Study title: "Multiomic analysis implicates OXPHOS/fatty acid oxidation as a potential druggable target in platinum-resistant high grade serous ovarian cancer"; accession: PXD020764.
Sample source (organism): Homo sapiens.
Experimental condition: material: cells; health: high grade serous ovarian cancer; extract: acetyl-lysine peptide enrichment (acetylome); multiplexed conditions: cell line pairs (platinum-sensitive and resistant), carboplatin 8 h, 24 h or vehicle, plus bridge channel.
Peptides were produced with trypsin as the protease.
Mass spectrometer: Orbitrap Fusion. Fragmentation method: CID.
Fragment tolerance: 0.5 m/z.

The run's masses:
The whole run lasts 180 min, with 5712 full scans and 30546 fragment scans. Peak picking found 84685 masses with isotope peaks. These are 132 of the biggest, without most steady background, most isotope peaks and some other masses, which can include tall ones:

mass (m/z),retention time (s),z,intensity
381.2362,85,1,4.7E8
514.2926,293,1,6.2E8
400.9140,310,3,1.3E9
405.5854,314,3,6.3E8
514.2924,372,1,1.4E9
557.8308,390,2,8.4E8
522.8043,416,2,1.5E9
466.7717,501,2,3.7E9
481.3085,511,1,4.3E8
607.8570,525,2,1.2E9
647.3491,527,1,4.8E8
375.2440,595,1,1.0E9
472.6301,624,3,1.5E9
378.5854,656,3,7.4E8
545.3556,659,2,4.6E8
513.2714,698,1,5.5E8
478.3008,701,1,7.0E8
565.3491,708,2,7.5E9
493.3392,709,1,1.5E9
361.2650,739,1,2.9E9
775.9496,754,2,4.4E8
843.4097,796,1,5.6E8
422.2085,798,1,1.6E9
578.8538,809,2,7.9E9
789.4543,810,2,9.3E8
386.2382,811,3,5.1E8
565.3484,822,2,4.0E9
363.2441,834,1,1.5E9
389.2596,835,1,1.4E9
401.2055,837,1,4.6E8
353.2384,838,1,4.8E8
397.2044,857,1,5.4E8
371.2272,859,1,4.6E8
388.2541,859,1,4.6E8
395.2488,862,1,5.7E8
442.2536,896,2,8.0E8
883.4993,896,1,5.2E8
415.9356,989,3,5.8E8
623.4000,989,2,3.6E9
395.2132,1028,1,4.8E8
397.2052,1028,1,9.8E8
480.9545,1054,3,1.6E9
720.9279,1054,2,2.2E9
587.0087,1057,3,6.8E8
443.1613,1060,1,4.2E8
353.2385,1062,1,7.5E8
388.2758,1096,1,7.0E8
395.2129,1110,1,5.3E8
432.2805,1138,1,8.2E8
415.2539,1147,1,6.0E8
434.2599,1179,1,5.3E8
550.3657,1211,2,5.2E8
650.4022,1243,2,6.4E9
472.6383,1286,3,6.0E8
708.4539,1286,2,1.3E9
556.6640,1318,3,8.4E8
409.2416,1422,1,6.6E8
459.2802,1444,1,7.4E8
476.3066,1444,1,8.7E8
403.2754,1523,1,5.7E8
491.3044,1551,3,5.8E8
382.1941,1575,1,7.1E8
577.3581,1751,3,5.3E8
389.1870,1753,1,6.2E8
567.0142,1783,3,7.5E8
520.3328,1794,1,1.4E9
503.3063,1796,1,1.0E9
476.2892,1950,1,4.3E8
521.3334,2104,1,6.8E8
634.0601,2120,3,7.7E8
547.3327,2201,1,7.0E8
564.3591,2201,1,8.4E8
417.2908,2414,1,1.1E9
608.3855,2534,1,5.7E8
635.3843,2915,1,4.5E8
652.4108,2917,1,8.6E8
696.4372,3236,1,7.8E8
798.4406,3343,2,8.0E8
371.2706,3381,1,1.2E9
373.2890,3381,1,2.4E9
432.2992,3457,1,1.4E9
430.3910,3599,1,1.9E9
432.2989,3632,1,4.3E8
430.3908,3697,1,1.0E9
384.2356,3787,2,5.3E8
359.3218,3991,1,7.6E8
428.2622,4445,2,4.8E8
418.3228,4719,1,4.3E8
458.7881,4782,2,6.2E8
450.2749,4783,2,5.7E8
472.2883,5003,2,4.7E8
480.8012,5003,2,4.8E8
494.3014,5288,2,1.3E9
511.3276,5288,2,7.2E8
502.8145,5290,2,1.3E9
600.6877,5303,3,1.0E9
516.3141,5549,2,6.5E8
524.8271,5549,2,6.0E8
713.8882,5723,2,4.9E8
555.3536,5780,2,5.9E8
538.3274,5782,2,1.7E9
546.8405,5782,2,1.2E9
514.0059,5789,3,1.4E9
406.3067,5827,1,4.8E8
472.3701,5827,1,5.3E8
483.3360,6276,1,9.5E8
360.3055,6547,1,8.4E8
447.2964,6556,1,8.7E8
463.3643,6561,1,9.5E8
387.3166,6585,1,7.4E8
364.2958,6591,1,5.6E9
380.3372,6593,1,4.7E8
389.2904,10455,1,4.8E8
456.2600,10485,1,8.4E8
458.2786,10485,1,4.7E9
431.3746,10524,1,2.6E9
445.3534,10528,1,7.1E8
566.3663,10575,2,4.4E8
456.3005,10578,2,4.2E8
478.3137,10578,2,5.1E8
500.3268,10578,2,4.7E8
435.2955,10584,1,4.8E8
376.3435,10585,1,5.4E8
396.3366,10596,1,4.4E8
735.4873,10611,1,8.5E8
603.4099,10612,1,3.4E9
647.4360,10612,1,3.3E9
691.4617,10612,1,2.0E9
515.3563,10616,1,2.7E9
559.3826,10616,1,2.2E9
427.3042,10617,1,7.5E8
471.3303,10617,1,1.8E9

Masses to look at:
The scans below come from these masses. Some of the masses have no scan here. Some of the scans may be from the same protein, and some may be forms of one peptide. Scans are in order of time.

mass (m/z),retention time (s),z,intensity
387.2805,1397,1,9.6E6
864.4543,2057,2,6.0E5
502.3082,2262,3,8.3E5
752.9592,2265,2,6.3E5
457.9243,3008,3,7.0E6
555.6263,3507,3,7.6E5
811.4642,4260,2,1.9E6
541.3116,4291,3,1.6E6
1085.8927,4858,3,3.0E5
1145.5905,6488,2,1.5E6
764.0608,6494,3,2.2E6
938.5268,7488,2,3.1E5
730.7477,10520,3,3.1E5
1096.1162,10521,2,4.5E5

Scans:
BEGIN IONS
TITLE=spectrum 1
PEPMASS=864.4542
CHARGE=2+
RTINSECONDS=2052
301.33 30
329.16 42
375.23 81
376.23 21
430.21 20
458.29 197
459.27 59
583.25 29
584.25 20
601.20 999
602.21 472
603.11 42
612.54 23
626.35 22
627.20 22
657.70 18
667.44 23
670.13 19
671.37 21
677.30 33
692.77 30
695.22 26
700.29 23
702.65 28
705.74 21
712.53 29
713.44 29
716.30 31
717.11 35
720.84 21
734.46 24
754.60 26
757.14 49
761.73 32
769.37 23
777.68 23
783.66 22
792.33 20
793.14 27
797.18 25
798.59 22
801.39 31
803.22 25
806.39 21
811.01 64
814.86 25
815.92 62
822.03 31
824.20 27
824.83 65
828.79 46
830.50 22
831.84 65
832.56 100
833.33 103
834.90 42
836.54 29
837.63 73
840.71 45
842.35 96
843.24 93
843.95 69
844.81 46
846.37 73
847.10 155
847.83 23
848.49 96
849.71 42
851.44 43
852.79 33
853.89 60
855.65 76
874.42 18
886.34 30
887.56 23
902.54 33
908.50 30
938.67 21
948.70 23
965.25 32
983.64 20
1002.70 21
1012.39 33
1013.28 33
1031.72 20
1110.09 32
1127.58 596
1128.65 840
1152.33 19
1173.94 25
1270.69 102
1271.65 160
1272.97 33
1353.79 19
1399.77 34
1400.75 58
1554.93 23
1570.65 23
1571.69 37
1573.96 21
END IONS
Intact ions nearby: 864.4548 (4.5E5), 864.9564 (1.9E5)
Plausible peptides:
1. (+229.16)-VEPASEK(+42.01)DPESLR (confidence 99%)
Protein: ETS translocation variant 3 (ETV3, P41162)
Annotation:
a1 301.33
b1 329.16
y3 375.23
y3 iso1 376.23
a2 430.21
b2 458.29
b2 iso1 459.27
y5 601.20
y5 iso1 602.21
b4 626.35
y12++ 700.29
b5 713.44
y6 716.30
b6 842.35
b8 1127.58
y11 1270.69
b10 1353.79

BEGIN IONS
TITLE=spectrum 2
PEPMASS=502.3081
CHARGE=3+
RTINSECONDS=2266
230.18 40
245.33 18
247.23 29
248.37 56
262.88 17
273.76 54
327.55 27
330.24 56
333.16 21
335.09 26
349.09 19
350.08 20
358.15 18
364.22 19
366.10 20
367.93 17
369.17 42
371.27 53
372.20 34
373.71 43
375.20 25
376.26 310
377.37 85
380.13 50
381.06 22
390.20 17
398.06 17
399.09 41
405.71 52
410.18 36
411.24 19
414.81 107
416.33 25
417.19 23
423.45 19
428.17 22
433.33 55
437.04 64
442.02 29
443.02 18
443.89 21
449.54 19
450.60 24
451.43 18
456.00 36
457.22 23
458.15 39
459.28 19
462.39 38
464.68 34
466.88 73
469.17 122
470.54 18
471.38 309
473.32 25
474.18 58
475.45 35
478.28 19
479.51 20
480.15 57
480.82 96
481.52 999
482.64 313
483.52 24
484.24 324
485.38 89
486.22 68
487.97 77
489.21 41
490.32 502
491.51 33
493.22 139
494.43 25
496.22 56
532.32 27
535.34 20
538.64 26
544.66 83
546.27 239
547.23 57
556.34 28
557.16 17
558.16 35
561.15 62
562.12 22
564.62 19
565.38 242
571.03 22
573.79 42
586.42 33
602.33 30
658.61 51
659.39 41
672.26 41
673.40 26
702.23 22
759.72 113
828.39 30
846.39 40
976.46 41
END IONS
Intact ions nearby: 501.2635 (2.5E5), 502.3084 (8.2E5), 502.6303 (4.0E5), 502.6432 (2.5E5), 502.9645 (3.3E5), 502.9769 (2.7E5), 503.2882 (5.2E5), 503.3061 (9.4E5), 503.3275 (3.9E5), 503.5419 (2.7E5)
Plausible peptides:
1. (+229.16)-VNASASSLK(+42.01)K(+229.16) (confidence 98%)
Protein: Fascin (FSCN1, Q16658)
Annotation:
y1 376.26
y1 iso1 377.37
b7-H2O++ 414.81
b8-H2O++ 471.38
y2 546.27
y2 iso1 547.23
b9++ 565.38
b7 846.39

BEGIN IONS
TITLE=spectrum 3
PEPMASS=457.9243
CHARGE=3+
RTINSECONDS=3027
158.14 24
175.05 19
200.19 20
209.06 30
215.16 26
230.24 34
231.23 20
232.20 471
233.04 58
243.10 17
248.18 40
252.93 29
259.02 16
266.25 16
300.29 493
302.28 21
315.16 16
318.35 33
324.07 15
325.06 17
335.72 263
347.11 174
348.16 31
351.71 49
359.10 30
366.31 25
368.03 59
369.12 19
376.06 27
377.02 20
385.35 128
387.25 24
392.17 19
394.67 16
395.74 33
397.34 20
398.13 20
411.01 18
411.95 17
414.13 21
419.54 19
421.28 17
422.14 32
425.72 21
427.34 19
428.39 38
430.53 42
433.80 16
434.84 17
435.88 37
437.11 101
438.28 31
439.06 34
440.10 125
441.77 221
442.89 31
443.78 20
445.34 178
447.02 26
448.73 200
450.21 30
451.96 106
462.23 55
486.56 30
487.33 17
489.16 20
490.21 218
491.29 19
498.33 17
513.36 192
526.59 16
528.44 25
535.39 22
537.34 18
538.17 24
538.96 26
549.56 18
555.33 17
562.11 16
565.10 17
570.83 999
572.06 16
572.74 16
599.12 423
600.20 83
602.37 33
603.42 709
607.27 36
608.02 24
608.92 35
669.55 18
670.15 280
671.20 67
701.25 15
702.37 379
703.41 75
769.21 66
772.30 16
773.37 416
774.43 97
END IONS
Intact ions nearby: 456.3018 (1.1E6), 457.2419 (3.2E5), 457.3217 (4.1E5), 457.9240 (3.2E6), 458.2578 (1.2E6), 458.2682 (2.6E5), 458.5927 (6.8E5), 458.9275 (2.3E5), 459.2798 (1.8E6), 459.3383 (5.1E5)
Plausible peptides:
1. (+229.16)-FLIVAHDDGR (confidence 99%)
Protein: Fascin (FSCN1, Q16658)
Annotation:
y2 232.20
y5++ 300.29
y6++ 335.72
y3 347.11
y7++ 385.35
y8++ 441.77
precursor-H2O+++ 451.96
b2 490.21
b2 iso1 491.29
b7++ 513.36
b8++ 570.83
y5 599.12
y5 iso1 600.20
b3 603.42
y6 670.15
y6 iso1 671.20
b4 702.37
b4 iso1 703.41
y7 769.21
b5 773.37
b5 iso1 774.43

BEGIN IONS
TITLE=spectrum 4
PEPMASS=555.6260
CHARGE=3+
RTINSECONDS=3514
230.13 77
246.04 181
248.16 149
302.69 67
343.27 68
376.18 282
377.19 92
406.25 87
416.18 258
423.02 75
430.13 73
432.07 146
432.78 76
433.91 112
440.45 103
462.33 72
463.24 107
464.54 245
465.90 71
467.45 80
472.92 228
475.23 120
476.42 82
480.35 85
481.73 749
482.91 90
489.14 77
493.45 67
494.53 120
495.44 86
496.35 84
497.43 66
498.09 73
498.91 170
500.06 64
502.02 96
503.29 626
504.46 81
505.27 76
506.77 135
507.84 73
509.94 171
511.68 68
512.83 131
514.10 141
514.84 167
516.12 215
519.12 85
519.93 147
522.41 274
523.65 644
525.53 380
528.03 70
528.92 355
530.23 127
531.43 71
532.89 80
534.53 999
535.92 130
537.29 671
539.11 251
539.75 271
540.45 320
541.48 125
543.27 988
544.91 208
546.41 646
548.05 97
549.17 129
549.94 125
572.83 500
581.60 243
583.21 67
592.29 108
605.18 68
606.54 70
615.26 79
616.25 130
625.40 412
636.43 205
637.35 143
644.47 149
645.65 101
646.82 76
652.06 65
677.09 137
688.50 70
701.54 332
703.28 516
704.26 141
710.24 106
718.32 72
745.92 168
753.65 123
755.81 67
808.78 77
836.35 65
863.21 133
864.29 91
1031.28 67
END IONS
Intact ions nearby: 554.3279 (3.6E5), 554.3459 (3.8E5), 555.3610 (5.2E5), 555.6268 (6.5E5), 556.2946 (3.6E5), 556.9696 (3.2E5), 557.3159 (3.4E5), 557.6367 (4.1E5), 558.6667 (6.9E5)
Plausible peptides:
1. (+229.16)-SC(+57.02)AEWVSLSK(+42.01)AR (confidence 90%)
Protein: ATP synthase peripheral stalk subunit d, mitochondrial (ATP5PD, O75947)
Annotation:
y2 246.04
y3 416.18
b6++ 481.73
y4 503.29
y4 iso1 504.46
b7++ 525.53
b3-H2O 530.23
b8-H2O++ 572.83
y5 616.25
b9++ 625.40
b10-H2O++ 701.54
y6 703.28
y6 iso1 704.26
b10++ 710.24
b11++ 745.92
b5 863.21
b5 iso1 864.29

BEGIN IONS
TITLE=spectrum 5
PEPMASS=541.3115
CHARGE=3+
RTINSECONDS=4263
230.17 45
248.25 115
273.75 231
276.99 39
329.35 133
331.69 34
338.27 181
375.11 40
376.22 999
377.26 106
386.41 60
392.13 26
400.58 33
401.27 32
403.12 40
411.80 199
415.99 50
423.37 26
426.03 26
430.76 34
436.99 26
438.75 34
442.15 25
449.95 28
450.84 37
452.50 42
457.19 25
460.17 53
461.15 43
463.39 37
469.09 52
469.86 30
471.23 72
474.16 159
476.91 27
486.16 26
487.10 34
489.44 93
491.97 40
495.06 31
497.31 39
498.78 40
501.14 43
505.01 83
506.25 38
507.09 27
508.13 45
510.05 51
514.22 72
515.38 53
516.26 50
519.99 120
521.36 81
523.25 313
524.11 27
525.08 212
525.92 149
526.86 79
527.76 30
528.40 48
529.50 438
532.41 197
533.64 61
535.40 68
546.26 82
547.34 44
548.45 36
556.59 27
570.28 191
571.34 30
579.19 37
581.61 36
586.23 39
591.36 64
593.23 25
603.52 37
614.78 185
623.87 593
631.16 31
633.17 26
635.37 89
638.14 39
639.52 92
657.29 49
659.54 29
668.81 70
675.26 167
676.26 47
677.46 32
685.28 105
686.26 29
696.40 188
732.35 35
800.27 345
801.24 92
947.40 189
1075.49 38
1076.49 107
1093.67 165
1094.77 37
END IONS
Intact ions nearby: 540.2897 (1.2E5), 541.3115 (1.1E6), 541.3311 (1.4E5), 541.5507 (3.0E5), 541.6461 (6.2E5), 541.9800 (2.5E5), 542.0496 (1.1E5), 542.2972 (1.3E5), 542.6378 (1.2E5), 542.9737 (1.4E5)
Plausible peptides:
1. (+229.16)-AGLVDDFEK(+42.01)K(+229.16) (confidence 99%)
Protein: ATP synthase peripheral stalk subunit d, mitochondrial (ATP5PD, O75947)
Annotation:
y2++ 273.75
y3++ 338.27
y1 376.22
y1 iso1 377.26
y4++ 411.80
b3 471.23
b7++ 474.16
b8-H2O++ 529.50
y2 546.26
b4 570.28
b4 iso1 571.34
b9-H2O++ 614.78
b9++ 623.87
y3 675.26
y3 iso1 676.26
b5 685.28
b5 iso1 686.26
b6 800.27
b6 iso1 801.24
b7 947.40
b8 1076.49

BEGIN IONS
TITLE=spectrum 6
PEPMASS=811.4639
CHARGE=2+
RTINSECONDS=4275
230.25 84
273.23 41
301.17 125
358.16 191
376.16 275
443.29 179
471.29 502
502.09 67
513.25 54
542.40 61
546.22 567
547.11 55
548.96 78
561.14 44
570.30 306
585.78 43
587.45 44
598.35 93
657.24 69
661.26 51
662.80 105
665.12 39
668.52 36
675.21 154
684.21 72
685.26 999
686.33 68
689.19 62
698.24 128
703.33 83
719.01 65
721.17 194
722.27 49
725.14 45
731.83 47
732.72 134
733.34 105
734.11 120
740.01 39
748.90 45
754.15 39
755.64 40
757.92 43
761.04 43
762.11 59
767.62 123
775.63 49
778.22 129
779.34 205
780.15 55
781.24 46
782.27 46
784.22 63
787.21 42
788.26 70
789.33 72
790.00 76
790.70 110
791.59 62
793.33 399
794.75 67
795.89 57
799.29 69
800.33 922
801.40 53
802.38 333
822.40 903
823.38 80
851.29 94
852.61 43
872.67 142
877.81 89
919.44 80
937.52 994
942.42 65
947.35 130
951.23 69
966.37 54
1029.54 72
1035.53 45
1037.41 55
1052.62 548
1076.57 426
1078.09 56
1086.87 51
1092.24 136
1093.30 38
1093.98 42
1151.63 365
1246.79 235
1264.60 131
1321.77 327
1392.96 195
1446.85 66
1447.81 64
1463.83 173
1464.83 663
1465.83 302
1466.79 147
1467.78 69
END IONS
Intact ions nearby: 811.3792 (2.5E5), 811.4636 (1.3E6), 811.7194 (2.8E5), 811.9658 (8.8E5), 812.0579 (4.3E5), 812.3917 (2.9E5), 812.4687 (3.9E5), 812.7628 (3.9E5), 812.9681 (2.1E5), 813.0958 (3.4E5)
Same neutral mass as scan 5, in a different charge state and at about the same time. The peaks in common include that scan's b4, b5, b6, b7, b8, y1, y2 and y3.
Plausible peptides:
1. (+229.16)-AGLVDDFEK(+42.01)K(+229.16) (confidence 99%)
Protein: ATP synthase peripheral stalk subunit d, mitochondrial (ATP5PD, O75947)
Annotation:
a1 273.23
b1 301.17
b2 358.16
y1 376.16
a3 443.29
b3 471.29
a4 542.40
y2 546.22
y2 iso1 547.11
b4 570.30
y9++ 661.26
y3 675.21
b5 685.26
b5 iso1 686.33
b6 800.33
b6 iso1 801.40
precursor-H2O++ 802.38
y4 822.40
y4 iso1 823.38
y5 937.52
b7 947.35
y6-NH3 1035.53
y6 1052.62
b8 1076.57
y7 1151.63
b9 or y8-H2O 1246.79
y8 1264.60
y9 1321.77

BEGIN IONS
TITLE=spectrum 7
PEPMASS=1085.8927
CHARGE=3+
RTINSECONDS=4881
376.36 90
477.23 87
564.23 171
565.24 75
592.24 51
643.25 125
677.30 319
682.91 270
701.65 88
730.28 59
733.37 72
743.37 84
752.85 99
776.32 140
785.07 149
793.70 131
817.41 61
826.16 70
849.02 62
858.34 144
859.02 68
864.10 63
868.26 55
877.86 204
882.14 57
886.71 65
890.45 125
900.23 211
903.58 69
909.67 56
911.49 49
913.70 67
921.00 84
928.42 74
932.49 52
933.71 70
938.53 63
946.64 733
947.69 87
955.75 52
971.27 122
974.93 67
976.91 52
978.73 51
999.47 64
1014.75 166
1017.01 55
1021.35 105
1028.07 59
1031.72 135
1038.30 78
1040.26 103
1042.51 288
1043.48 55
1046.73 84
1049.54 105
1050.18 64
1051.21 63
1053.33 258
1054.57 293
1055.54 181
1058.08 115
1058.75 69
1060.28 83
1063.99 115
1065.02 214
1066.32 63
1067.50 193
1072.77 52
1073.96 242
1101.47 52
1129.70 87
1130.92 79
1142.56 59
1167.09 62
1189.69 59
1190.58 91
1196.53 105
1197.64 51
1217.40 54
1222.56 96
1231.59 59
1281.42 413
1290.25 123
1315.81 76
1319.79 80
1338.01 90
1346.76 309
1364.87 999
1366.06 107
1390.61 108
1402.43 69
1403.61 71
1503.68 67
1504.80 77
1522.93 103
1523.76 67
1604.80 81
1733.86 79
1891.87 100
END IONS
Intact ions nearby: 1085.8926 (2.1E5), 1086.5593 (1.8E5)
Plausible peptides:
1. (+229.16)-QGEVSK(+42.01)AASADSTTEGTPADGFTVLSTK(+229.16) (confidence 99%)
Protein: Core histone macro-H2A.1 (MACROH2A1, O75367)
Annotation:
y1 376.36
y2 477.23
y3 564.23
b4 643.25
y4 677.30
y11++ 682.91
b12++ 701.65
b5 730.28
y12++ 733.37
y5 776.32
y14-H2O++ 817.41
b15-H2O++ 858.34
b6 900.23
b17++ 946.64
y17++ or b7 971.27
b19-H2O++ 1021.35
b8 1042.51
b8 iso1 1043.48
y19++ 1063.99
a9 1101.47
b9 1129.70
y9 1196.53
y9 iso1 1197.64
b23-H2O++ 1231.59
b24-H2O++ or b24-NH3++ 1281.42
b24++ 1290.25
b25-NH3++ or b25-H2O++ 1338.01
b25++ 1346.76
y11 1364.87
y11 iso1 1366.06
b26++ 1390.61
b12 1402.43
b12 iso1 1403.61
b13 1503.68
y13-H2O 1504.80
y13 1522.93
y13 iso1 1523.76
b14 1604.80
b15 1733.86
b17 1891.87

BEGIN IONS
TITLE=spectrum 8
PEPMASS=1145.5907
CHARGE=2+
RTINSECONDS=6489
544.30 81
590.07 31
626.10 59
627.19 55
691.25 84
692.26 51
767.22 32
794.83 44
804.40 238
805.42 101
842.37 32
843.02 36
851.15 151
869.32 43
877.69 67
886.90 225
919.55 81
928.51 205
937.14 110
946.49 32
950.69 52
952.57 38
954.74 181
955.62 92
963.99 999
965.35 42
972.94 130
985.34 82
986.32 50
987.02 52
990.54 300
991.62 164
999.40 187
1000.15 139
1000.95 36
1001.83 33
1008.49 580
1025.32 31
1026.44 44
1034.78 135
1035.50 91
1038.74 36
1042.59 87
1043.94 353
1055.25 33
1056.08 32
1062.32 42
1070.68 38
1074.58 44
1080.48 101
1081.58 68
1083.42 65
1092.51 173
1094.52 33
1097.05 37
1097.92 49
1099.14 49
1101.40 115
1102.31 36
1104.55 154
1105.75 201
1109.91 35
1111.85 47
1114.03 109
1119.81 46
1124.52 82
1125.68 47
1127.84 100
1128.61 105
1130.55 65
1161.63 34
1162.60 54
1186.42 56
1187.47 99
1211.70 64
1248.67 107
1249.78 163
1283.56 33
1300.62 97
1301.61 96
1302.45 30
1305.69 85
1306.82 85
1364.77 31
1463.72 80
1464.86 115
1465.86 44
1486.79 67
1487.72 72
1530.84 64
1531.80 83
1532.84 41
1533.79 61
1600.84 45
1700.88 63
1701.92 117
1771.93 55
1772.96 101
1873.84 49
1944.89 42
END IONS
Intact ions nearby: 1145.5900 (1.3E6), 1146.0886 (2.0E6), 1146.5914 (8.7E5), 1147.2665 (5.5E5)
Plausible peptides:
1. (+229.16)-SGK(+42.01)FLWNGSGPQGLATAAADA (confidence 99%)
Protein: ETS translocation variant 3 (ETV3, P41162)
Annotation:
b3 544.30
y7 590.07
b4 691.25
b5 804.40
b5 iso1 805.42
b14++ 851.15
b16++ 937.14
y11 985.34
y11 iso1 986.32
b6 990.54
b6 iso1 991.62
b18++ 1008.49
y12 1042.59
b19++ 1043.94
b7 1104.55
b8 1161.63
y14 1186.42
b9 1248.67
y15-NH3 1283.56
y15 1300.62
y15 iso1 1301.61
b10 1305.69
b10 iso1 1306.82
y16 1486.79
y16 iso1 1487.72
b12 1530.84
b14 1700.88
b15 1771.93

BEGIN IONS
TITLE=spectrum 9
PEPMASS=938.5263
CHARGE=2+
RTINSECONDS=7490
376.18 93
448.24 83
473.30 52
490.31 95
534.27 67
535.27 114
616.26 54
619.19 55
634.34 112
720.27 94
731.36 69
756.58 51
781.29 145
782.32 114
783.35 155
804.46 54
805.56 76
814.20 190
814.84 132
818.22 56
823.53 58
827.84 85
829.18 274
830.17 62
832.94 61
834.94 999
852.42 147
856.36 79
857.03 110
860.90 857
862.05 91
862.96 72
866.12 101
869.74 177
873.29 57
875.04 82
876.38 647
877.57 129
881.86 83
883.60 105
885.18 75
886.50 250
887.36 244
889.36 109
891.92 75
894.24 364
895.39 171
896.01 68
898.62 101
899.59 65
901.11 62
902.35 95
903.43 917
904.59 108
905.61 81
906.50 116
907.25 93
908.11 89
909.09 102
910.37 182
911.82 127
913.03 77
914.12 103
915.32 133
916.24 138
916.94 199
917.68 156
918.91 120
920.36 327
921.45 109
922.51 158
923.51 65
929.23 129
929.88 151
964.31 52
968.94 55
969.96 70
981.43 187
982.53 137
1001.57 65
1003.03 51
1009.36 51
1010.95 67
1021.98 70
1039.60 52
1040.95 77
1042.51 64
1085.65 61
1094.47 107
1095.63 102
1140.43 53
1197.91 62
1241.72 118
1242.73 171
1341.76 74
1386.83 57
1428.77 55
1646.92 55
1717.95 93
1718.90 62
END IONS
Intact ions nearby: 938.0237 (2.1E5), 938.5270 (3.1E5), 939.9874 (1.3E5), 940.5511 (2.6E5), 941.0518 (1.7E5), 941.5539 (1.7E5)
Plausible peptides:
1. (+229.16)-AFSVFLFNTENK(+229.16) picked at isotope +1 (confidence 90%)
Protein: Isopentenyl-diphosphate Delta-isomerase 1 (IDI1, Q13907)
Annotation:
y1 376.18
b2 448.24
y2-NH3 473.30
y2 490.31
b3 535.27
b4-H2O 616.26
y3 619.19
b4 634.34
y4 720.27
b5 781.29
b6-H2O 876.38
b6-H2O iso1 877.57
b6 894.24
b6 iso1 895.39
precursor-H2O++ 929.23
y6-NH3 964.31
y6 981.43
y6 iso1 982.53
y7 1094.47
y8 1241.72

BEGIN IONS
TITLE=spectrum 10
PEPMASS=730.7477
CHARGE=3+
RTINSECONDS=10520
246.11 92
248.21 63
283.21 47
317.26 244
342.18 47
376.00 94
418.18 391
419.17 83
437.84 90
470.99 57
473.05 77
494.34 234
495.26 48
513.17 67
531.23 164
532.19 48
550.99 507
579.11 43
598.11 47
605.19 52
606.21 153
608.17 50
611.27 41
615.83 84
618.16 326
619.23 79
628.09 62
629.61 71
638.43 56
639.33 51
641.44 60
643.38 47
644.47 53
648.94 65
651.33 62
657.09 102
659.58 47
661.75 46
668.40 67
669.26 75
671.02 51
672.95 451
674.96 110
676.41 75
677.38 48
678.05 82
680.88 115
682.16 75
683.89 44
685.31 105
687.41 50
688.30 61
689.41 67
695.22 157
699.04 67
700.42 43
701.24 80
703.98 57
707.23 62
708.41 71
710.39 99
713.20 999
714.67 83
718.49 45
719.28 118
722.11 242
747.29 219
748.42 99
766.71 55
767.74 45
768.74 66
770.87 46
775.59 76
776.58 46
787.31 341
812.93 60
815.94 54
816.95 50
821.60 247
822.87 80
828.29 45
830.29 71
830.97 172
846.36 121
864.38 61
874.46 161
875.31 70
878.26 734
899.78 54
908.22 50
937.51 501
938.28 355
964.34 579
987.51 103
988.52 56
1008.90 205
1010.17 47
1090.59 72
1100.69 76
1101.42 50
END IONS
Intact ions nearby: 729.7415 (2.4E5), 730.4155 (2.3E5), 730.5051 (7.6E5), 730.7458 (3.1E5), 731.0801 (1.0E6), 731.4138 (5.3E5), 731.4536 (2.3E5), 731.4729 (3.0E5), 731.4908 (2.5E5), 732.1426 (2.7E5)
Plausible peptides:
1. (+229.16)-DALVFVLIDEVESLTAAR (confidence 99%)
Protein: Pachytene checkpoint protein 2 homolog (TRIP13, Q15645)
Annotation:
y2 246.11
y3 or a1 317.26
y4 418.18
y4 iso1 419.17
b6++ 437.84
b7++ 494.34
y5 531.23
y5 iso1 532.19
b8++ 550.99
y6 618.16
y6 iso1 619.23
b10++ 672.95
y13++ 708.41
b11-H2O++ 713.20
y7 747.29
y7 iso1 748.42
b12++ 787.31
b13-H2O++ 821.60
y15-NH3++ or y15-H2O++ 822.87
y8 846.36
b6 874.46
b6 iso1 875.31
b15++ 937.51
b7 987.51
b7 iso1 988.52
b17++ 1008.90
b8 1100.69

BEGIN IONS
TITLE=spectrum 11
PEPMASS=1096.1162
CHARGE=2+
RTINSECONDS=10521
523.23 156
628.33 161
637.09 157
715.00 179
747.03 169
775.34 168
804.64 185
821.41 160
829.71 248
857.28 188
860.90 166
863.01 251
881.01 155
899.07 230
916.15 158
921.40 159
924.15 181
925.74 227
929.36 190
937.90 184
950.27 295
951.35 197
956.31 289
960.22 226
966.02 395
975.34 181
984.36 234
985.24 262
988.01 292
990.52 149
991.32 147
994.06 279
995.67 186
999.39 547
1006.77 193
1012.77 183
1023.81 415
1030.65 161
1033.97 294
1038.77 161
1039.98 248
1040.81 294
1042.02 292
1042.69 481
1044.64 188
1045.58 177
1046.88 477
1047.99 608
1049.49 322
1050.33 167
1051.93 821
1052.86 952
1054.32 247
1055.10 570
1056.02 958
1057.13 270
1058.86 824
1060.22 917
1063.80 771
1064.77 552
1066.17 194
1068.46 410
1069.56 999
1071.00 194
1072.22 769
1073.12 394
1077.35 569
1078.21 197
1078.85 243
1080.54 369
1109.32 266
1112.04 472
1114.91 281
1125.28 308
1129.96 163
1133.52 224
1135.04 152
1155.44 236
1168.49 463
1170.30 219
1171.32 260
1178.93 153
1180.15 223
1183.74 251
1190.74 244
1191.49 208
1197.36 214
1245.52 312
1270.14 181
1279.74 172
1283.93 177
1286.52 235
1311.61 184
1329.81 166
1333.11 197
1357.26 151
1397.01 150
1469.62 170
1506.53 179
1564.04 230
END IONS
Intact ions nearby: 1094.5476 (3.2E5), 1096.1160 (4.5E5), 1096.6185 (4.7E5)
Plausible peptides:
1. (+229.16)-DALVFVLIDEVESLTAAR picked at isotope +1 (confidence 25%)
Protein: Pachytene checkpoint protein 2 homolog (TRIP13, Q15645), if the peptide is right
Annotation:
b4 628.33
b5 775.34
y9 975.34

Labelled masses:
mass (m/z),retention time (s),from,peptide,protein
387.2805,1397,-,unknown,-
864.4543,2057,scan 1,(+229.16)-VEPASEK(+42.01)DPESLR,ETV3
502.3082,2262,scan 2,(+229.16)-VNASASSLK(+42.01)K(+229.16),FSCN1
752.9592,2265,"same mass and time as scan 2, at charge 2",(+229.16)-VNASASSLK(+42.01)K(+229.16),FSCN1
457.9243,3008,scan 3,(+229.16)-FLIVAHDDGR,FSCN1
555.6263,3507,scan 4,(+229.16)-SC(+57.02)AEWVSLSK(+42.01)AR,ATP5PD
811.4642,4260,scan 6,(+229.16)-AGLVDDFEK(+42.01)K(+229.16),ATP5PD
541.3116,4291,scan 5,(+229.16)-AGLVDDFEK(+42.01)K(+229.16),ATP5PD
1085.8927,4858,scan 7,(+229.16)-QGEVSK(+42.01)AASADSTTEGTPADGFTVLSTK(+229.16),MACROH2A1
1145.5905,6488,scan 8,(+229.16)-SGK(+42.01)FLWNGSGPQGLATAAADA,ETV3
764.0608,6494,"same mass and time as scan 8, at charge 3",(+229.16)-SGK(+42.01)FLWNGSGPQGLATAAADA,ETV3
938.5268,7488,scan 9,(+229.16)-AFSVFLFNTENK(+229.16) picked at isotope +1,IDI1
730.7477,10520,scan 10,(+229.16)-DALVFVLIDEVESLTAAR,TRIP13
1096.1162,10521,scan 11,(+229.16)-DALVFVLIDEVESLTAAR picked at isotope +1 (only a guess),"TRIP13, if the peptide is right"

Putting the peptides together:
- Scans 1 and 8: 2 peptides of ETS translocation variant 3 (ETV3, P41162). These scans cover residues 382-394 and 492-512 of its 512 residues.
- Scans 2 and 3: 2 peptides of Fascin (FSCN1, Q16658). These scans cover residues 33-42 and 91-100 of its 493 residues.
- Scans 4, 5 and 6: 2 peptides of ATP synthase peripheral stalk subunit d, mitochondrial (ATP5PD, O75947). These scans cover residues 64-73 and 100-111 of its 161 residues.